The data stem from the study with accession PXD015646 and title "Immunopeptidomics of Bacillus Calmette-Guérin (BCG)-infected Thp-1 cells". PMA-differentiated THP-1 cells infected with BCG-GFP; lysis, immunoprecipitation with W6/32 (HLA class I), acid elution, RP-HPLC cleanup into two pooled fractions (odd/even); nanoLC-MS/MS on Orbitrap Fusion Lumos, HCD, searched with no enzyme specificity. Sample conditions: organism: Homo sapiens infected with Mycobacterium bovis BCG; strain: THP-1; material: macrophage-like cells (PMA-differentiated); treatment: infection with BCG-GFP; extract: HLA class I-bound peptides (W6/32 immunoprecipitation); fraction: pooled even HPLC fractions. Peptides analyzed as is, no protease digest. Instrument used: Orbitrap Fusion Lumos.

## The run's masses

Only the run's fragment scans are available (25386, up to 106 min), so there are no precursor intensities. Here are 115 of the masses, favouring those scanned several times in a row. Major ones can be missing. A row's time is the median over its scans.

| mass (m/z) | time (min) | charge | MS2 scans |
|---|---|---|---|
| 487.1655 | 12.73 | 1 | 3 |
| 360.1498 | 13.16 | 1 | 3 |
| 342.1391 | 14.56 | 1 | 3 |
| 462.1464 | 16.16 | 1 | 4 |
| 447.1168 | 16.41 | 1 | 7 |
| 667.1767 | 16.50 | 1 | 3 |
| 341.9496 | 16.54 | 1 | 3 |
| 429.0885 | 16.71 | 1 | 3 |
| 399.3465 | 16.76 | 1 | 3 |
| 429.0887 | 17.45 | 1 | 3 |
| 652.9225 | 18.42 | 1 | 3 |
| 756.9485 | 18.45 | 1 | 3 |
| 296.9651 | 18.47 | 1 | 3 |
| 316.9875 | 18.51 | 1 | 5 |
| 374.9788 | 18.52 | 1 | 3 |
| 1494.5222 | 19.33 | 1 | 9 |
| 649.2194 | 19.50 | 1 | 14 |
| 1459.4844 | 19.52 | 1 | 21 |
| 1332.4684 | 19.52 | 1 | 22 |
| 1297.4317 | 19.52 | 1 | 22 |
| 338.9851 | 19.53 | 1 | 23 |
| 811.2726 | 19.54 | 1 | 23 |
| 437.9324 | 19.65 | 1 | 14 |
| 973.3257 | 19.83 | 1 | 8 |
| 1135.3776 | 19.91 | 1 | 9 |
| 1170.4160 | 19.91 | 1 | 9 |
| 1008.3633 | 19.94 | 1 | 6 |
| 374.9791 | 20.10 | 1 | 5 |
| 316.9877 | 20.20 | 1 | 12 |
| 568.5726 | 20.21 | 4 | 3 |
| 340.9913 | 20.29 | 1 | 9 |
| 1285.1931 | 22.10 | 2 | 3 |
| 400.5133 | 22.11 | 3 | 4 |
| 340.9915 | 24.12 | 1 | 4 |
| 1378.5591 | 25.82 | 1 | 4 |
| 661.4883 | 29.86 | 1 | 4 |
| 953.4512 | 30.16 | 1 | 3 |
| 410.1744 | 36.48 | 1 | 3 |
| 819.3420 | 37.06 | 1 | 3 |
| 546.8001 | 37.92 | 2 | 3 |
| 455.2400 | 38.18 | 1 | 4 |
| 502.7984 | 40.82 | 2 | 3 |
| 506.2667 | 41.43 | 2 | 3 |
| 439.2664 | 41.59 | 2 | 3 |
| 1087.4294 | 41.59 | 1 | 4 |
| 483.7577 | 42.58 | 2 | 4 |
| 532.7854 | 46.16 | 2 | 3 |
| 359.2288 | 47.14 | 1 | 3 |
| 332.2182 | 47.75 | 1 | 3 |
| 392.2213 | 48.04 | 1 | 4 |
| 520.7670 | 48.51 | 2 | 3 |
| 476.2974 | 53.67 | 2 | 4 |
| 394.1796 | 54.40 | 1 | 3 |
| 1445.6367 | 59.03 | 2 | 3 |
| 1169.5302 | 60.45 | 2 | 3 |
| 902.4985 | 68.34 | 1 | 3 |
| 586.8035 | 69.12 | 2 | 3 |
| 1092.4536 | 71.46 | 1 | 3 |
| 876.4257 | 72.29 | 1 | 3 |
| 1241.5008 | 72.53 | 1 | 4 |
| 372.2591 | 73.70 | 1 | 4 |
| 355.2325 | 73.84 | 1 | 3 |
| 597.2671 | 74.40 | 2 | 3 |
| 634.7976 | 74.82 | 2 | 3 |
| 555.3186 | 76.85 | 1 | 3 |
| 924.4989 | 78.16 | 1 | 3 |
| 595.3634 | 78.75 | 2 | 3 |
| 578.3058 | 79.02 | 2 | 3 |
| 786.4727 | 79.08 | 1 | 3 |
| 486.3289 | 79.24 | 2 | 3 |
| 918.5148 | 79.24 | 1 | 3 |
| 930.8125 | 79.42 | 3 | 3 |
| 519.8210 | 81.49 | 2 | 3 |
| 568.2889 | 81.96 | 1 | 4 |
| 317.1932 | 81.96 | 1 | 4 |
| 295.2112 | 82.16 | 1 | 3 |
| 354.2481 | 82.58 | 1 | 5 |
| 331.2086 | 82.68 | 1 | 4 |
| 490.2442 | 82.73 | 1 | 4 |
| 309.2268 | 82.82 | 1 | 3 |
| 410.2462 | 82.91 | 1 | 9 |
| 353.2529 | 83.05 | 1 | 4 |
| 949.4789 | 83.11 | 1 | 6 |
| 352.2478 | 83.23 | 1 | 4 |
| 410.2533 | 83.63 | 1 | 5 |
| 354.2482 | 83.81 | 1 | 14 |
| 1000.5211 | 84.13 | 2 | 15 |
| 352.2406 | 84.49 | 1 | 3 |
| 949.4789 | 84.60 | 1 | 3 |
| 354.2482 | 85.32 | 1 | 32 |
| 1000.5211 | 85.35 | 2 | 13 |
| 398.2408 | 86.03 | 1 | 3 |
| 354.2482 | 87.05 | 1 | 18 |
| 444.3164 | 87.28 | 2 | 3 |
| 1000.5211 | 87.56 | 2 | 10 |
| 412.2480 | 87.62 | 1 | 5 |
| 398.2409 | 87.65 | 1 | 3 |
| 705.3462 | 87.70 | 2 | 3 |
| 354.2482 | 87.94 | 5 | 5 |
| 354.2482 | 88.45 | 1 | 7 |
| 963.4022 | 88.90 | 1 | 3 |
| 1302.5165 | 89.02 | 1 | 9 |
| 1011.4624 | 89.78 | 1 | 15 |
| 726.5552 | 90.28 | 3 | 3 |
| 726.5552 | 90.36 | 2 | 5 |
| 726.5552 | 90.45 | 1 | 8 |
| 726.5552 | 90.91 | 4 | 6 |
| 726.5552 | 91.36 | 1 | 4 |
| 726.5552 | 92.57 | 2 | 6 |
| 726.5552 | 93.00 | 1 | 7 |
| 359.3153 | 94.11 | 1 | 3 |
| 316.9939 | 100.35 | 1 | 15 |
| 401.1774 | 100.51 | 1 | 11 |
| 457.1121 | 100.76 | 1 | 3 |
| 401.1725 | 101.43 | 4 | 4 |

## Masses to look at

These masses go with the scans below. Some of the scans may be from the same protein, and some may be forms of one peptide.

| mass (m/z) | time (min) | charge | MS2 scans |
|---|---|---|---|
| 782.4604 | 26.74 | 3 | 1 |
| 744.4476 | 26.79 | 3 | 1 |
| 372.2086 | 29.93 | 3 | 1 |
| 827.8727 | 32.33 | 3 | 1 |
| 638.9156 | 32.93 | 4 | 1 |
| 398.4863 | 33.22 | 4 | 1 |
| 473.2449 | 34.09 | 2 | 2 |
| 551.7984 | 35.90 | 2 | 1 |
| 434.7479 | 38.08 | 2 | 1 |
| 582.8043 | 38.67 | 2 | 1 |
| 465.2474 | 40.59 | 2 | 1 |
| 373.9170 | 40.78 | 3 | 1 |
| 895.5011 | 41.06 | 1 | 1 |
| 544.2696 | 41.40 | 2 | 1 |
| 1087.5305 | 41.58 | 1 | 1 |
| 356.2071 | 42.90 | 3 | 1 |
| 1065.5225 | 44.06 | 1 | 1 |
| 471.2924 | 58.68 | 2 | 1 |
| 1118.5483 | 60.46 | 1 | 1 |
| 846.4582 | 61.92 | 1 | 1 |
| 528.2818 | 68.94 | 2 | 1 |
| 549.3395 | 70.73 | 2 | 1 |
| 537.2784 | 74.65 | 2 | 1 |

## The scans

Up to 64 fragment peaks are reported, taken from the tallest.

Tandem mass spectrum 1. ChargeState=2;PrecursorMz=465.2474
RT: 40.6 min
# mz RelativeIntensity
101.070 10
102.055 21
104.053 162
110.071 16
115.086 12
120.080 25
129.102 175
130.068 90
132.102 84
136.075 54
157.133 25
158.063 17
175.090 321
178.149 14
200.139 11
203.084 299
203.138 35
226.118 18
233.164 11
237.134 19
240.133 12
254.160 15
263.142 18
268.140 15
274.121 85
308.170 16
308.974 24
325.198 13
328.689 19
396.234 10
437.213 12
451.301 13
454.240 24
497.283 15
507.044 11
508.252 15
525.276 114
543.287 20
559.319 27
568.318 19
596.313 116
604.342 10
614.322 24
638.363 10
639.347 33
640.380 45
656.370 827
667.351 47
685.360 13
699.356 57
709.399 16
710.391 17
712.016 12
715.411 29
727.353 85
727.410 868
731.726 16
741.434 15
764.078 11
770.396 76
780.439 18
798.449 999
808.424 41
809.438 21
Candidate: MAAPRAEAL
Posterior probability: 0.99
Protein: Neutrophil cytosol factor 4 (NCF4, Q15080, Homo sapiens)
Fragment ions:
798.45,y8
727.41,y7
656.37,y6
175.09,a2
203.08,b2
104.05,Imm-M
525.28,int. PRAEA
727.35,b7
274.12,b3
132.10,y1
699.36,a7
203.14,y2
639.35,y6-NH3
559.32,y5
454.24,int. PRAE
102.06,Imm-E
328.69,y6²⁺
780.44,y8-H2O
709.40,y7-H2O
254.16,int. PR
325.20,int. APR
240.13,int. AAP
638.36,y6-H2O
396.23,int. AAPR

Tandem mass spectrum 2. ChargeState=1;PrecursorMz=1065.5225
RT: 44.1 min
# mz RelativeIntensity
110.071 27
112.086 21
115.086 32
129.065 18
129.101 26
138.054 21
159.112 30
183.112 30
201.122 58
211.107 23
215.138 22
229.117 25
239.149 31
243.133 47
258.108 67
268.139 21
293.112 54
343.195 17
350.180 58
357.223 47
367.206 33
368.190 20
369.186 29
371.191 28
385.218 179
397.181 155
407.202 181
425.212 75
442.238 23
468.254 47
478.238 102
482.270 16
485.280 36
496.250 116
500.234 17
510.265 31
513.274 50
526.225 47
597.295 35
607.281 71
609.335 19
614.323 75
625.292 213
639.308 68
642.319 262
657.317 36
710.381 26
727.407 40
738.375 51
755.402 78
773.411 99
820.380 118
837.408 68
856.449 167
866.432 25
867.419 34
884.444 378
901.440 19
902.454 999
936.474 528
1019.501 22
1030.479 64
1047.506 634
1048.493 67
Candidate: EVRGAEIEY
Posterior probability: 0.99
Protein: Myeloid-derived growth factor (MYDGF, Q969H8, Homo sapiens)
Fragment ions:
1047.51,precursor-H2O
936.47,y8
884.44,b8
642.32,b6
625.29,b6-NH3
385.22,b3
856.45,a8
820.38,y7-NH3
496.25,b5-NH3
755.40,b7
425.21,b4-NH3
614.32,a6
837.41,y7
258.11,int. GAE
1048.49,precursor-NH3
201.12,a2
293.11,y2-H2O
738.38,b7-NH3
513.27,b5
357.22,a3
243.13,int. EI
727.41,a7
485.28,a5
867.42,b8-NH3
371.19,int. GAEI
229.12,b2
866.43,b8-H2O
442.24,b4
215.14,int. EI-CO
112.09,Imm-R-NH3
129.07,int. GA

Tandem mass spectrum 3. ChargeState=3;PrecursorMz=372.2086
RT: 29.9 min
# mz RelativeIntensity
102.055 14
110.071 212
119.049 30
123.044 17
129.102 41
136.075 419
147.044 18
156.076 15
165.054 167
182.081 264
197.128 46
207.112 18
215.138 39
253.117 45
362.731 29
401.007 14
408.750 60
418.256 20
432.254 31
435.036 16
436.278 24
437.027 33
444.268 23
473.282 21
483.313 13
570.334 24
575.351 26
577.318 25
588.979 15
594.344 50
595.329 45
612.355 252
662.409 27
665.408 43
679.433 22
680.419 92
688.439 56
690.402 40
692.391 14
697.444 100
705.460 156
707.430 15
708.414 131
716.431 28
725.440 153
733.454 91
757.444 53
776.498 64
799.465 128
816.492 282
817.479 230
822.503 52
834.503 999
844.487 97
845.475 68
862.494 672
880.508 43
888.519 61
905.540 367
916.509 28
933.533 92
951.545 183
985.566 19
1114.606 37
Candidate: ELRGRLHAY
Posterior probability: 0.95
Other candidates: ALRDRLHAY - 0.05
More than one peptide fits the precursor and some of the fragments.
Protein: U6 snRNA-associated Sm-like protein LSm3 (LSM3, P62310, Homo sapiens)
Fragment ions (top candidate):
834.50,a7
862.49,b7
136.08,Imm-Y
905.54,a8
182.08,y1
612.36,b5
110.07,Imm-H
725.44,b6
708.41,b6-NH3
697.44,a6
844.49,b7-H2O
933.53,b8
845.48,b7-NH3
594.34,b5-H2O
253.12,y2
595.33,b5-NH3
215.14,a2
1114.61,precursor
916.51,b8-NH3
985.57,y8
707.43,b6-H2O
102.06,a1
483.31,int. LRGR

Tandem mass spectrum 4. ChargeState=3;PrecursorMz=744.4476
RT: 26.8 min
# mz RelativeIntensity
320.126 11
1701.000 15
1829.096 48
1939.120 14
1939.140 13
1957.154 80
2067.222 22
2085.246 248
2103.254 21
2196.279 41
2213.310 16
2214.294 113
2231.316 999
Candidate: SSHKTFRIKRFLAKKQKQ
Posterior probability: 0.60
Other candidates: none of these - 0.40
Protein: Large ribosomal subunit protein eL39 (RPL39, P62891, Homo sapiens), if the peptide is right
Fragment ions:
2231.32,precursor
2085.25,b17
1957.15,b16
1829.10,b15
2067.22,b17-H2O
1701.00,b14
1939.14,b16-H2O

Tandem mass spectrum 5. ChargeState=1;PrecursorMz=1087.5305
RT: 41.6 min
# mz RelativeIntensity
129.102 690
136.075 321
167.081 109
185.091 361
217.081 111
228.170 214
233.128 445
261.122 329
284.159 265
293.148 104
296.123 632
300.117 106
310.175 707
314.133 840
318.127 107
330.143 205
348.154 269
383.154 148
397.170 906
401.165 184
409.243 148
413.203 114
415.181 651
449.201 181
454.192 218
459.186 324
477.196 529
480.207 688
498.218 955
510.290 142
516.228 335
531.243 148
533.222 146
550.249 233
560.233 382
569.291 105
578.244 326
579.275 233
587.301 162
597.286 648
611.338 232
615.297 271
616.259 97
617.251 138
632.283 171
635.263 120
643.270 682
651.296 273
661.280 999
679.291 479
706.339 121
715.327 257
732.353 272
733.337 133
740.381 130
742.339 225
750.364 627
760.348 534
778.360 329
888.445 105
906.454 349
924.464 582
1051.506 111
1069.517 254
Candidate: YPSETTVKY
Posterior probability: 0.99
Protein: Laminin subunit gamma-1 (LAMC1, P11047, Homo sapiens)
Fragment ions:
661.28,b6-H2O
314.13,int. PSE
310.18,y2
415.18,int. PSET
296.12,int. PSE-H2O
750.36,a7
924.46,y8
760.35,b7-H2O
477.20,b4
679.29,b6
233.13,a2
560.23,b5-H2O
906.45,b8
516.23,int. PSETT
261.12,b2
778.36,b7
578.24,b5
459.19,b4-H2O
136.08,Imm-Y
651.30,a6
615.30,int. PSETTV
348.15,b3
1069.52,precursor-H2O
550.25,a5
611.34,y5
449.20,a4
409.24,y3
510.29,y4
740.38,y6
318.13,int. SET
300.12,int. SET-H2O
888.45,b8-H2O

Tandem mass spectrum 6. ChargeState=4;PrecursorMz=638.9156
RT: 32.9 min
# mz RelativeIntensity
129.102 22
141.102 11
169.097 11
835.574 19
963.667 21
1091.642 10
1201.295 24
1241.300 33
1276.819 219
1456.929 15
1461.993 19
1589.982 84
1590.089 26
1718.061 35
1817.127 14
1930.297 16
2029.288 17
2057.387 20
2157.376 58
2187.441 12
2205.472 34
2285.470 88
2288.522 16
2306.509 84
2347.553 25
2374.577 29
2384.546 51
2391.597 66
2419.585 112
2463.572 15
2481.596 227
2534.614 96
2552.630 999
Candidate: APVKKLVVKGGKKKKQVLKFTLD
Posterior probability: 0.99
Protein: Large ribosomal subunit protein eL22 (RPL22, P35268, Homo sapiens)
Fragment ions:
2552.63,precursor
2481.60,y22
1276.82,precursor²⁺
2419.59,b22
2285.47,y20
2306.51,b21
1589.98,y14
2391.60,a22
2157.38,y19
2384.55,y21
1718.06,y15
2205.47,b20
1241.30,y22²⁺
1590.09,b15
1201.30,b22-H2O²⁺
963.67,b9
1461.99,b14
835.57,b8
2029.29,y18
1930.30,b18
2463.57,y22-H2O
1817.13,y16
2187.44,b20-H2O
141.10,a2
169.10,b2
1091.64,y9

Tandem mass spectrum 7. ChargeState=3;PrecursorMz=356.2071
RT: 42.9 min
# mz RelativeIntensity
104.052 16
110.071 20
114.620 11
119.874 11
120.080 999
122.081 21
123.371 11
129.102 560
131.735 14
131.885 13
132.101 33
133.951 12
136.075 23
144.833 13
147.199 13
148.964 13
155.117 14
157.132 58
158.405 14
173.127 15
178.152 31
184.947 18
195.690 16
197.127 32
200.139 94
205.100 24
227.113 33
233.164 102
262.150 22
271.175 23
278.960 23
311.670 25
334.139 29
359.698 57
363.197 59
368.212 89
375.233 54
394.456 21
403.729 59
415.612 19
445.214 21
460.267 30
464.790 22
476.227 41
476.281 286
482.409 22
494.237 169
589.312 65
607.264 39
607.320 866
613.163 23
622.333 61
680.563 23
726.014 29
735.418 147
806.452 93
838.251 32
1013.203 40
Candidate: FLAKMTSRL
Posterior probability: 0.99
Protein: Ras-related protein Rab-44 (RAB44, Q7Z6P3, Homo sapiens)
Fragment ions:
120.08,Imm-F
607.32,y5
476.28,y4
735.42,y6
233.16,a2
200.14,int. AK
806.45,y7
368.21,y6²⁺
589.31,y5-H2O
403.73,y7²⁺
359.70,y6-NH3²⁺
375.23,y3
476.23,int. MTSR
132.10,y1
460.27,y8²⁺
271.18,y2-NH3
104.05,Imm-M

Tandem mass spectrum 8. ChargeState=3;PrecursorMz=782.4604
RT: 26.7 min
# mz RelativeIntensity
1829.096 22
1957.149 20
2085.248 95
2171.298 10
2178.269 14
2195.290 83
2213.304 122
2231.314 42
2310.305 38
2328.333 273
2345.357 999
Candidate: SSHKTFRIKRFLAKKQKQN
Posterior probability: 0.90
Protein: Large ribosomal subunit protein eL39 (RPL39, P62891, Homo sapiens)
Fragment ions:
2345.36,precursor
2213.30,b18
2085.25,b17
2195.29,b18-H2O
1829.10,b15
1957.15,b16
2171.30,y17

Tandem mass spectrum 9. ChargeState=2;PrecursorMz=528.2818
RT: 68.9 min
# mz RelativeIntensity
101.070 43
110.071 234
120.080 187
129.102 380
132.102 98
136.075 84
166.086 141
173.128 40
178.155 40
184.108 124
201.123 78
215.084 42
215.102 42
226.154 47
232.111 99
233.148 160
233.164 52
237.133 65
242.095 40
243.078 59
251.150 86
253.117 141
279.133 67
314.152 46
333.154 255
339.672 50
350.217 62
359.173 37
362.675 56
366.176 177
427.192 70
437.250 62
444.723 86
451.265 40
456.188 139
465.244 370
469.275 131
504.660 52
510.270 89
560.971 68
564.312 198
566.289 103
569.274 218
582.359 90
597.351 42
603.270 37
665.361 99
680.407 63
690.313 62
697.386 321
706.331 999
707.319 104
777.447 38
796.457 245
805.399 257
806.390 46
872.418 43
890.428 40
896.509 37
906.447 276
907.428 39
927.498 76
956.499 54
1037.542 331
Candidate: QMVDIHVTL
Posterior probability: 0.99
Protein: Transmembrane protein 169 (TMEM169, Q96HH4, Homo sapiens)
Fragment ions:
706.33,b6-H2O
465.24,int. VDIH
697.39,y6
906.45,b8-H2O
805.40,b7-H2O
796.46,y7
110.07,Imm-H
569.27,b5-H2O
366.18,int. DIH
233.15,y2
456.19,b4-H2O
469.28,y4
707.32,b6-NH3
232.11,a2
132.10,y1
582.36,y5
251.15,int. IH
201.12,int. VT
927.50,y8
237.13,int. HV
350.22,int. IHV
243.08,b2-NH3
362.68,b6²⁺
806.39,b7-NH3
101.07,a1
215.10,int. VD
173.13,int. VT-CO
451.27,y4-H2O
242.10,b2-H2O
907.43,b8-NH3
359.17,b3

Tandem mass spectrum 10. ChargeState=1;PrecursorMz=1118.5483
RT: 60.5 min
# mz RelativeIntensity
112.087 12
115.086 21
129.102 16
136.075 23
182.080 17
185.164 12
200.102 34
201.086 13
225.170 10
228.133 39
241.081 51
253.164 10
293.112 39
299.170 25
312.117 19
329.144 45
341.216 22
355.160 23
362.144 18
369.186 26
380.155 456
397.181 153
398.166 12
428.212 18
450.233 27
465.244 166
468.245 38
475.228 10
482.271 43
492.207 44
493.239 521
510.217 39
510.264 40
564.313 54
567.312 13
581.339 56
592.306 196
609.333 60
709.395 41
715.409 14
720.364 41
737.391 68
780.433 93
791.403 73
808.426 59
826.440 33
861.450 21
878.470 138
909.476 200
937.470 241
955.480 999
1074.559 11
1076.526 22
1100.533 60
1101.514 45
Candidate: (-17.03)-QERLVQAEY
Posterior probability: 0.99
Protein: Palmitoyl-protein thioesterase 1 (PPT1, P50897, Homo sapiens)
Fragment ions:
493.24,b4-NH3
937.47,b8
909.48,a8
592.31,b5-NH3
397.18,b3
878.47,y7
780.43,a7
791.40,b7-NH3
737.39,b6
609.33,b5
1100.53,precursor-H2O
808.43,b7
581.34,a5
241.08,b2
1101.51,precursor-NH3
329.14,int. QAE
492.21,y4-H2O
482.27,a4
709.40,a6
720.36,b6-NH3
510.26,b4
510.22,y4
228.13,int. VQ
293.11,y2-H2O
200.10,int. QA
369.19,a3
299.17,int. VQA
136.08,Imm-Y
341.22,int. LVQ
861.45,y7-NH3
428.21,int. VQAE
182.08,y1
201.09,int. AE
112.09,Imm-R-NH3

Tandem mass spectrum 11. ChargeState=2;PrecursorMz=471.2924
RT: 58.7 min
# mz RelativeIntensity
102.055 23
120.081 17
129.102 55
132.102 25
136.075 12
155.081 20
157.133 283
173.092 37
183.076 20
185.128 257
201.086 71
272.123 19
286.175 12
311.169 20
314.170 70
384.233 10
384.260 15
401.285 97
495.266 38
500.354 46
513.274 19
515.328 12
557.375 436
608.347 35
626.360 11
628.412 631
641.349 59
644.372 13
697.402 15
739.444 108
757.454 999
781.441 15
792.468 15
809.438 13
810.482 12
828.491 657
Candidate: LAEAGVRLL
Posterior probability: 0.99
Protein: D-3-phosphoglycerate dehydrogenase (PHGDH, O43175, Homo sapiens)
Fragment ions:
757.45,y7
828.49,y8
628.41,y6
557.38,y5
157.13,a2
185.13,b2
739.44,y7-H2O
401.29,y3
201.09,int. AE
314.17,b3
500.35,y4
173.09,int. AE-CO
132.10,y1
102.06,Imm-E
183.08,int. AE-H2O
272.12,int. AEA
697.40,b7
384.26,y3-NH3
792.47,b8-H2O
286.18,a3
810.48,b8
384.23,int. AGVR

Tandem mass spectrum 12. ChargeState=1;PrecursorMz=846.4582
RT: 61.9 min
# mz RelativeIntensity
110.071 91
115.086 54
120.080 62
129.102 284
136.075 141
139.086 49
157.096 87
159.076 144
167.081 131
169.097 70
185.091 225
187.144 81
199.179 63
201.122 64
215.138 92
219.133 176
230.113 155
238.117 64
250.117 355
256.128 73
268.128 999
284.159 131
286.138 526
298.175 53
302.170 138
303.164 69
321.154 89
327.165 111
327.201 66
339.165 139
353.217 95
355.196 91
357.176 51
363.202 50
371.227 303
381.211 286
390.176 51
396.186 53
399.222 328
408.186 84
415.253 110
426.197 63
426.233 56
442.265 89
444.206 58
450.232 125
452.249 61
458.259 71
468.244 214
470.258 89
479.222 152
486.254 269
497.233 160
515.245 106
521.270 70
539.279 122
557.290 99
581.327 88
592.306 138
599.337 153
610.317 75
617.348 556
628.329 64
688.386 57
Candidate: SAAPSTLSL
Posterior probability: 0.99
Protein: Androgen receptor (AR, P10275, Homo sapiens)
Fragment ions:
268.13,int. PST-H2O
617.35,y6
286.14,int. PST
399.22,int. PSTL
486.25,int. PSTLS
219.13,y2
497.23,b6-H2O
230.11,b3
599.34,y6-H2O
159.08,b2
302.17,int. STL
284.16,int. STL-H2O
327.17,b4
415.25,y4-H2O
515.25,b6
610.32,b7-H2O
256.13,int. APS
201.12,y2-H2O
628.33,b7
238.12,int. APS-H2O
688.39,y7
396.19,b5-H2O
357.18,int. APST

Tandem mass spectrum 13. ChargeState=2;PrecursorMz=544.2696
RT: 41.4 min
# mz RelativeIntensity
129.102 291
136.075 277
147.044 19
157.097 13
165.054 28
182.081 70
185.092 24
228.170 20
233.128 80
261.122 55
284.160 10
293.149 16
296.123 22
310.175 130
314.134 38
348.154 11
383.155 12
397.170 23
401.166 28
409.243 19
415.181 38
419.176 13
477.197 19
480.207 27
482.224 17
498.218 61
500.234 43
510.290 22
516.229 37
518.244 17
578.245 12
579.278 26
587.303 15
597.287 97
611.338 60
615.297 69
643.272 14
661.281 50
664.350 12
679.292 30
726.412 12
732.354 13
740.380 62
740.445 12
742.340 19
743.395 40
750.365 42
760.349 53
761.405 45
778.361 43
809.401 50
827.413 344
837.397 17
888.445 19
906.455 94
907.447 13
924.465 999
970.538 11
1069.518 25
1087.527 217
Same neutral mass as scan 5, in a different charge state and at about the same time. The peaks in common include scan 5's b7, b8, y2, y3, y4, y5, y6 and y8.
Candidate: YPSETTVKY
Posterior probability: 0.99
Protein: Laminin subunit gamma-1 (LAMC1, P11047, Homo sapiens)
Fragment ions:
924.47,y8
827.41,y7
136.08,Imm-Y
1087.53,precursor
310.18,y2
906.46,b8
233.13,a2
182.08,y1
615.30,int. PSETTV
740.38,y6
611.34,y5
261.12,b2
760.35,b7-H2O
809.40,y7-H2O
661.28,b6-H2O
778.36,b7
750.37,a7
415.18,int. PSET
314.13,int. PSE
516.23,int. PSETT
679.29,b6
185.09,int. PS
510.29,y4
296.12,int. PSE-H2O
228.17,int. VK
409.24,y3
477.20,b4
888.45,b8-H2O
293.15,y2-NH3
157.10,int. PS-CO
419.18,int. SETT
907.45,y8-NH3
578.25,b5
348.15,b3

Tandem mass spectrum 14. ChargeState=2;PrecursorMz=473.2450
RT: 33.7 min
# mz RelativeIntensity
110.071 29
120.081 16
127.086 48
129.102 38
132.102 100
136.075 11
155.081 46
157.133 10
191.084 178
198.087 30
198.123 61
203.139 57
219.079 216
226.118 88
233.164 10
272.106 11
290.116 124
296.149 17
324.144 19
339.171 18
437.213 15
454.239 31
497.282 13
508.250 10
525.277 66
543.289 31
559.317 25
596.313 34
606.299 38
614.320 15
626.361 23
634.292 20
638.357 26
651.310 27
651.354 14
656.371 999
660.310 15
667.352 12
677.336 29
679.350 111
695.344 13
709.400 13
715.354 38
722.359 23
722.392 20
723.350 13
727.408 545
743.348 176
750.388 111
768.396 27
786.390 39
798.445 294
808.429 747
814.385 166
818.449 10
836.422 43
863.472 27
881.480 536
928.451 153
Compared with scan 1, the neutral mass is about 16.00 Da heavier. The peaks in common include that scan's y1, y2, y5, y6, y7 and y8. Moved by the same mass: that scan's b2 to 219.08, b3 to 290.12, b7 to 743.35.
Candidate: M(+15.99)AAPRAEAL
Posterior probability: 0.99
Protein: Neutrophil cytosol factor 4 (NCF4, Q15080, Homo sapiens)
Fragment ions:
656.37,y6
727.41,y7
798.45,y8
219.08,b2
191.08,a2
743.35,b7
814.39,b8
290.12,b3
679.35,b7-CH4SO
750.39,b8-CH4SO
132.10,y1
226.12,b3-CH4SO
525.28,int. PRAEA
203.14,y2
155.08,b2-CH4SO
786.39,a8
715.35,a7
454.24,int. PRAE
638.36,y6-H2O
559.32,y5
709.40,y7-H2O
272.11,b3-H2O

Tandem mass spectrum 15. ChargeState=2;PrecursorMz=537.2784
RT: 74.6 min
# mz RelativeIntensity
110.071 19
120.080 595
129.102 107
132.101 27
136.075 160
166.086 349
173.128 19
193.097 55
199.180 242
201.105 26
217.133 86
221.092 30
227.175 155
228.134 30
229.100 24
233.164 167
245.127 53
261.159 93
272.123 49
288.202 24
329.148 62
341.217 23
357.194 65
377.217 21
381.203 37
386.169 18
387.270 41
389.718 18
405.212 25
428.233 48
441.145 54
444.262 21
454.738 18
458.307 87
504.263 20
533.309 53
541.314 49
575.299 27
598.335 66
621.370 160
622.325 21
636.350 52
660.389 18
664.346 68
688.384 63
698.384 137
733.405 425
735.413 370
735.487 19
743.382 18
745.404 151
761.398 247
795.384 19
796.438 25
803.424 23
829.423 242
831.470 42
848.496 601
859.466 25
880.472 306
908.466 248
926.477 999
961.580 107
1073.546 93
Candidate: FPMKALGYF
Posterior probability: 0.99
Protein: Dynamin-like GTPase OPA1, mitochondrial (OPA1, O60313, Homo sapiens)
Fragment ions:
926.48,y8
120.08,Imm-F
166.09,y1
880.47,a8
908.47,b8
829.42,y7
136.08,Imm-Y
745.40,b7
698.38,y6
1073.55,precursor
217.13,a2
598.34,int. PMKALG
357.19,int. PMK
688.38,b6
329.15,y2
193.10,int. GY-CO
245.13,b2
541.31,int. PMKAL
428.23,int. PMKA
221.09,int. GY
575.30,b5
201.11,int. PM-CO
405.21,int. ALGY
229.10,int. PM
444.26,int. MKAL
504.26,b4
660.39,a6
454.74,b8²⁺
386.17,y3
Apparently also in the isolation window: LLLNYAVRL [z=2] - y1 132.10, b2 227.18, y2 288.20, y3 387.27, y4 458.31, y5 621.37, y6 735.41, y7 848.50, y8 961.58

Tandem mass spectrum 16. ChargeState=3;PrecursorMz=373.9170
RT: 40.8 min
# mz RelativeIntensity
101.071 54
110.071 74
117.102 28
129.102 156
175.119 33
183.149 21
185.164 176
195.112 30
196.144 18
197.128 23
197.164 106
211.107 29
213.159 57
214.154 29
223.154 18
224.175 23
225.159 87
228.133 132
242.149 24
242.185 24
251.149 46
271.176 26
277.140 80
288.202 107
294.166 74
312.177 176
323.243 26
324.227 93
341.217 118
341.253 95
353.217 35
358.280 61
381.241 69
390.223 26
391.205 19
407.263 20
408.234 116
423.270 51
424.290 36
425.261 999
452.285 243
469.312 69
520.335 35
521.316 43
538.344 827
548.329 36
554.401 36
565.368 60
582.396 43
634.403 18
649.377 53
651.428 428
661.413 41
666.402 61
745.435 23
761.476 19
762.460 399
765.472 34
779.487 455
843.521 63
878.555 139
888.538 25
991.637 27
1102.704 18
Candidate: KLVQILHRL
Posterior probability: 0.99
Protein: Rap1 GTPase-GDP dissociation stimulator 1 (RAP1GDS1, P52306, Homo sapiens)
Fragment ions:
425.26,y3
538.34,y4
779.49,y6
651.43,y5
762.46,y6-NH3
452.29,b4-NH3
185.16,int. LV-CO
878.56,y7
228.13,int. VQ
341.22,int. LVQ
408.23,y3-NH3
288.20,y2
341.25,b3
324.23,b3-NH3
225.16,b2-NH3
110.07,Imm-H
294.17,int. HR
469.31,b4
565.37,b5-NH3
213.16,int. LV
101.07,Imm-Q
251.15,int. LH
521.32,y4-NH3
582.40,b5
554.40,a5
520.34,y4-H2O
214.15,int. QI-CO
991.64,y8
271.18,y2-NH3
323.24,b3-H2O
242.19,b2
242.15,int. QI
224.18,b2-H2O
634.40,y5-NH3
223.15,int. LH-CO

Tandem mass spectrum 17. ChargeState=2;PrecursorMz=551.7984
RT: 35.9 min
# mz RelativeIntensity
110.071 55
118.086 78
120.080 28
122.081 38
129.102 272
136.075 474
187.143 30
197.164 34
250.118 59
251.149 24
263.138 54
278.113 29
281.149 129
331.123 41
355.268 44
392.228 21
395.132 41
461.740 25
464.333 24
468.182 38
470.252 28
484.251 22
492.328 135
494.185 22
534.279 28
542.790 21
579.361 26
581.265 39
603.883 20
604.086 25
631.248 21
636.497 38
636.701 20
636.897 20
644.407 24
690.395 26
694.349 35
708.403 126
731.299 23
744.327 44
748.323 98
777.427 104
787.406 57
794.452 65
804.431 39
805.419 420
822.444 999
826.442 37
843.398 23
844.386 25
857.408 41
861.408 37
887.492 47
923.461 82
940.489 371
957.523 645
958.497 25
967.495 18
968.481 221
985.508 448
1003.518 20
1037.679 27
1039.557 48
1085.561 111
Candidate: KLLHSENYV
Posterior probability: 0.99
Protein: Calcium-binding protein 39 (CAB39, Q9Y376, Homo sapiens)
Fragment ions:
822.44,b7
136.08,Imm-Y
985.51,b8
805.42,b7-NH3
968.48,b8-NH3
492.33,b4
281.15,y2
708.40,b6
748.32,y6
118.09,y1
794.45,a7
250.12,int. NY-CO
110.07,Imm-H
263.14,y2-H2O
355.27,b3
331.12,int. SEN
804.43,b7-H2O
468.18,int. HSEN
861.41,y7
278.11,int. NY
579.36,b5
690.40,b6-H2O
844.39,y7-NH3
251.15,int. LH
464.33,a4
843.40,y7-H2O
731.30,y6-NH3
484.25,b8-H2O²⁺
494.19,int. SENY
542.79,precursor-H2O²⁺
967.50,b8-H2O

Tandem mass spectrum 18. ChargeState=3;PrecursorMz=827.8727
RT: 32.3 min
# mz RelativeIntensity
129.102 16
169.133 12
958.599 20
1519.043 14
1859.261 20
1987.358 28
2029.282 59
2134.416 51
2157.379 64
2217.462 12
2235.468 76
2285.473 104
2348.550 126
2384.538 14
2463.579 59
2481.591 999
Against scan 6, this peptide measures about 71.04 Da lighter. The peaks in common include that scan's y18, y19, y20 and y21. Moved by the same mass: that scan's b15 to 1519.04 (b14 here), b18 to 1859.26 (b17 here), b20 to 2134.42 (b19 here), b21 to 2235.47 (b20 here), b22 to 2348.55 (b21 here).
Candidate: PVKKLVVKGGKKKKQVLKFTLD
Posterior probability: 0.99
Protein: Large ribosomal subunit protein eL22 (RPL22, P35268, Homo sapiens)
Fragment ions:
2481.59,precursor
2348.55,b21
2285.47,y20
2235.47,b20
2157.38,y19
2029.28,y18
2134.42,b19
1987.36,b18
958.60,y17²⁺
1859.26,b17
2384.54,y21
1519.04,b14
169.13,a2
2217.46,b20-H2O

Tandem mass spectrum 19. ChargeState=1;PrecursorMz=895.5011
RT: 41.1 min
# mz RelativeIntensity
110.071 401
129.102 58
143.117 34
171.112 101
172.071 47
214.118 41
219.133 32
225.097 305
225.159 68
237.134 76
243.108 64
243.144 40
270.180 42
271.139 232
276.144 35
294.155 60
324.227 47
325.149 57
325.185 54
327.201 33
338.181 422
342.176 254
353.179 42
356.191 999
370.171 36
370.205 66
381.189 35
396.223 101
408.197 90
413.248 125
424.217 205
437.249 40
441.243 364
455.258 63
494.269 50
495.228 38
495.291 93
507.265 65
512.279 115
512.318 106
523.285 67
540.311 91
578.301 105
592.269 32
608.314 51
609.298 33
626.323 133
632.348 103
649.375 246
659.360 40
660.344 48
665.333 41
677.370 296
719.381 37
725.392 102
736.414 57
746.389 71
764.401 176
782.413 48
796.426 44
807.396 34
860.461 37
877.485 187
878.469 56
Candidate: VAVNGVHSL
Posterior probability: 0.99
Protein: Galectin-8 (LGALS8, O00214, Homo sapiens)
Fragment ions:
356.19,y3
338.18,y3-H2O
110.07,Imm-H
441.24,b5
225.10,int. HS
677.37,b7
342.18,int. AVNG
649.38,a7
271.14,int. VNG
424.22,b5-NH3
877.49,precursor-H2O
764.40,b8
626.32,y6
413.25,a5
512.28,y5
512.32,a6
725.39,y7
171.11,b2
540.31,b6
408.20,int. NGVH
237.13,int. VH
746.39,b8-H2O
523.29,b6-NH3
370.21,int. VNGV
455.26,y4
294.16,int. GVH
878.47,precursor-NH3
608.31,y6-H2O
494.27,y5-H2O
660.34,b7-NH3
172.07,int. NG
796.43,y8
270.18,b3
214.12,int. VN
659.36,b7-H2O
437.25,y4-H2O
381.19,int. GVHS
143.12,a2
609.30,y6-NH3
219.13,y2

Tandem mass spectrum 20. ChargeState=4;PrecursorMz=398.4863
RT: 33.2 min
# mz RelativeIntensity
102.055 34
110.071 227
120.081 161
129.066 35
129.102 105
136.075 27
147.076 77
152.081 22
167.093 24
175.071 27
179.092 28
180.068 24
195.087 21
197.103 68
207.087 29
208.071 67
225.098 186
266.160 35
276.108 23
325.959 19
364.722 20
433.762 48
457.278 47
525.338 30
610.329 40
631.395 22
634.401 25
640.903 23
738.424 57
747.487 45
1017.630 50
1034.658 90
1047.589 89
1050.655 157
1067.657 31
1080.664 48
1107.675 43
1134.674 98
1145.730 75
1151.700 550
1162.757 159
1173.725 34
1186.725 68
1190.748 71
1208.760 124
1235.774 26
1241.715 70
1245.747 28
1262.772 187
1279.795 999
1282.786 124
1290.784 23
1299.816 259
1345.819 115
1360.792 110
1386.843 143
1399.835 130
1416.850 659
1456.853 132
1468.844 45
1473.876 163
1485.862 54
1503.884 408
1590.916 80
Candidate: SSHKTFRIKRFLA
Posterior probability: 0.99
Protein: Large ribosomal subunit protein eL39 (RPL39, P62891, Homo sapiens)
Fragment ions:
1279.80,y10
1416.85,y11
1151.70,y9
1503.88,y12
110.07,Imm-H
1262.77,y10-NH3
225.10,int. SH
120.08,Imm-F
1050.66,y8
1399.84,y11-NH3
1134.67,y9-NH3
1590.92,precursor
147.08,a2
1241.72,b10
197.10,int. SH-CO
1485.86,y12-H2O
747.49,y6
266.16,int. HK
207.09,int. SH-H2O
175.07,b2
634.40,y5
631.40,y10-H2O²⁺

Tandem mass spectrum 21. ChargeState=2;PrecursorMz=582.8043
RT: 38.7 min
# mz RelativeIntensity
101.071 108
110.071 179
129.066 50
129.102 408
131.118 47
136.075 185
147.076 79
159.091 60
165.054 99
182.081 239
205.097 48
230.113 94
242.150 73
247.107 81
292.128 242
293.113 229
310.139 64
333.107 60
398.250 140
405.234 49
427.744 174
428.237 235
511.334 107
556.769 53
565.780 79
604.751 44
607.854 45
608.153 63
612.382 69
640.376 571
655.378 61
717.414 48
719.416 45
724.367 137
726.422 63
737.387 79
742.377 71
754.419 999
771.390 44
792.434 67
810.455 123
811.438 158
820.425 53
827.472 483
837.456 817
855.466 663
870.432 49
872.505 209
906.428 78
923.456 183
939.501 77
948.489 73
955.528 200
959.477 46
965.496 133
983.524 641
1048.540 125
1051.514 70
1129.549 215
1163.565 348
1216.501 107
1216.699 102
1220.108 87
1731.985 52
Candidate: LQRLENTQY
Posterior probability: 0.99
Protein: R3H domain-containing protein 4 (R3HDM4, Q96D70, Homo sapiens)
Fragment ions:
754.42,b6
837.46,b7-H2O
855.47,b7
983.52,b8
640.38,b5
827.47,a7
292.13,y2-H2O
182.08,y1
428.24,b7²⁺
293.11,y2-NH3
955.53,a8
136.08,Imm-Y
923.46,y7
398.25,b3
101.07,Imm-Q
511.33,b4
230.11,int. TQ
737.39,b6-NH3
906.43,y7-NH3
242.15,b2
1051.51,y8
612.38,a5
310.14,y2
726.42,a6

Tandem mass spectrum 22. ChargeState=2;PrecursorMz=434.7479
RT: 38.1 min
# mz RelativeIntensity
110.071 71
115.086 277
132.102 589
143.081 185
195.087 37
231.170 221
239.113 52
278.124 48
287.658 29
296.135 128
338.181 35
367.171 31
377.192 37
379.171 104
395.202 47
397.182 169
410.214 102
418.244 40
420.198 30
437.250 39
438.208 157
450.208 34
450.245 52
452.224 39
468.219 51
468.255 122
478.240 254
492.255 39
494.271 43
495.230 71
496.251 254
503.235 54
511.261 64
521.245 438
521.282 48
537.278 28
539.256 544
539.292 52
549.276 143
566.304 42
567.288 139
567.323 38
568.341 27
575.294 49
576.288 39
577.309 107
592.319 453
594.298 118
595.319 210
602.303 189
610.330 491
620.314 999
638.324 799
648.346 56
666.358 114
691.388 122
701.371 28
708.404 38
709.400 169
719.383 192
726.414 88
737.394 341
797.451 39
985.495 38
Candidate: AATGHTVVL
Posterior probability: 0.99
Protein: Hydroxyacyl-coenzyme A dehydrogenase, mitochondrial (HADH, Q16836, Homo sapiens)
Fragment ions:
620.31,b7-H2O
638.32,b7
132.10,y1
539.26,b6
610.33,a7
521.25,b6-H2O
737.39,b8
115.09,a2
231.17,y2
719.38,b8-H2O
143.08,b2
709.40,a8
397.18,int. TGHT
438.21,b5
296.14,int. TGH
410.21,a5
726.41,y7
110.07,Imm-H
511.26,a6
239.11,int. HT
278.12,int. TGH-H2O
395.20,int. GHTV
437.25,int. HTVV
797.45,y8
708.40,y7-H2O
195.09,int. GH
338.18,int. HTV
367.17,int. ATGH
420.20,b5-H2O
568.34,y5

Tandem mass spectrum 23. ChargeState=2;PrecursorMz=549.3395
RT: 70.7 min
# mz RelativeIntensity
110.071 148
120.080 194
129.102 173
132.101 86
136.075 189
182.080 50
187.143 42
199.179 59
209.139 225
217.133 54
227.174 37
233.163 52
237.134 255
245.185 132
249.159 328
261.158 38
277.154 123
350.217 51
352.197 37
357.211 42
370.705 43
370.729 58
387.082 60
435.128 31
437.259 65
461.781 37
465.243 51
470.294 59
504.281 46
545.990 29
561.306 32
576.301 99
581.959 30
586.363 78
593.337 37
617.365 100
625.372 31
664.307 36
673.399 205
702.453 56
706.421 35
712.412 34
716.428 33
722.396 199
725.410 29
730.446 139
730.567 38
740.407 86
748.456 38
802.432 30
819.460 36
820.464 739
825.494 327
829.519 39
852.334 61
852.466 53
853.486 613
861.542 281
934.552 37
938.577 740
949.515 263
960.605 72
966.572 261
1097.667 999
Candidate: HVIDKFLLL
Posterior probability: 0.99
Protein: N-acylglucosamine 2-epimerase (RENBP, P51606, Homo sapiens)
Fragment ions:
1097.67,precursor
938.58,a8
853.49,b7
825.49,a7
861.54,y7
966.57,b8
237.13,b2
209.14,a2
722.40,b6-H2O
120.08,Imm-F
110.07,Imm-H
730.45,y6-H2O
245.19,y2
132.10,y1
740.41,b6
960.61,y8
350.22,b3
465.24,b4
504.28,int. IDKF
370.71,b6²⁺
357.21,int. IDK
748.46,y6
593.34,b5
227.17,y2-H2O
712.41,a6

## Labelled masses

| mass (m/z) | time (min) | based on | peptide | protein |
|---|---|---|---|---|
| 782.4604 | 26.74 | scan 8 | SSHKTFRIKRFLAKKQKQN | RPL39 |
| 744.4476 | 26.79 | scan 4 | SSHKTFRIKRFLAKKQKQ (uncertain) | RPL39, if the peptide is right |
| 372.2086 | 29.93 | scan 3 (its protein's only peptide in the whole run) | ELRGRLHAY | LSM3 (rests on one peptide) |
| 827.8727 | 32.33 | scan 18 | PVKKLVVKGGKKKKQVLKFTLD | RPL22 |
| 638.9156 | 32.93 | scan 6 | APVKKLVVKGGKKKKQVLKFTLD | RPL22 |
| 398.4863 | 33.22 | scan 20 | SSHKTFRIKRFLA | RPL39 |
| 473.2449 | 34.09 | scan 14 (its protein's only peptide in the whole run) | M(+15.99)AAPRAEAL | NCF4 (rests on one peptide) |
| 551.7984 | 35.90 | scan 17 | KLLHSENYV | CAB39 |
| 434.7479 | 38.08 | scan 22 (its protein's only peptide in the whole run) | AATGHTVVL | HADH (rests on one peptide) |
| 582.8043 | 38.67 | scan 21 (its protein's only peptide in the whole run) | LQRLENTQY | R3HDM4 (rests on one peptide) |
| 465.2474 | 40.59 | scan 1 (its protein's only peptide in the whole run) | MAAPRAEAL | NCF4 (rests on one peptide) |
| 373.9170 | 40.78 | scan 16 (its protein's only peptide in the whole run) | KLVQILHRL | RAP1GDS1 (rests on one peptide) |
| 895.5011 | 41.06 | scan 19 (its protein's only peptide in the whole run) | VAVNGVHSL | LGALS8 (rests on one peptide) |
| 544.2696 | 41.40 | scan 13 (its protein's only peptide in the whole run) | YPSETTVKY | LAMC1 (rests on one peptide) |
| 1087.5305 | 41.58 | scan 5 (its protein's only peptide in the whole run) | YPSETTVKY | LAMC1 (rests on one peptide) |
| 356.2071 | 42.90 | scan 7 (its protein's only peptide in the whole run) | FLAKMTSRL | RAB44 (rests on one peptide) |
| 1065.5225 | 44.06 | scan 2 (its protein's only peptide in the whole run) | EVRGAEIEY | MYDGF (rests on one peptide) |
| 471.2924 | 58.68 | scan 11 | LAEAGVRLL | PHGDH |
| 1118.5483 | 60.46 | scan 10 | (-17.03)-QERLVQAEY | PPT1 |
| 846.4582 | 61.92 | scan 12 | SAAPSTLSL | AR |
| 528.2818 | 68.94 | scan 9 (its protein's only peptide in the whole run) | QMVDIHVTL | TMEM169 (rests on one peptide) |
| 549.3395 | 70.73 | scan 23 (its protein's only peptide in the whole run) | HVIDKFLLL | RENBP (rests on one peptide) |
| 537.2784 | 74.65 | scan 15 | FPMKALGYF | OPA1 |

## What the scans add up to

- Scans 6 and 18: 2 peptides of Large ribosomal subunit protein eL22 (RPL22, P35268, Homo sapiens). These scans cover residues 2-24 of its 128 residues.
- Scans 8 and 20: 2 peptides of Large ribosomal subunit protein eL39 (RPL39, P62891, Homo sapiens). These scans cover residues 2-20 of its 51 residues. Scan 4 may belong here too.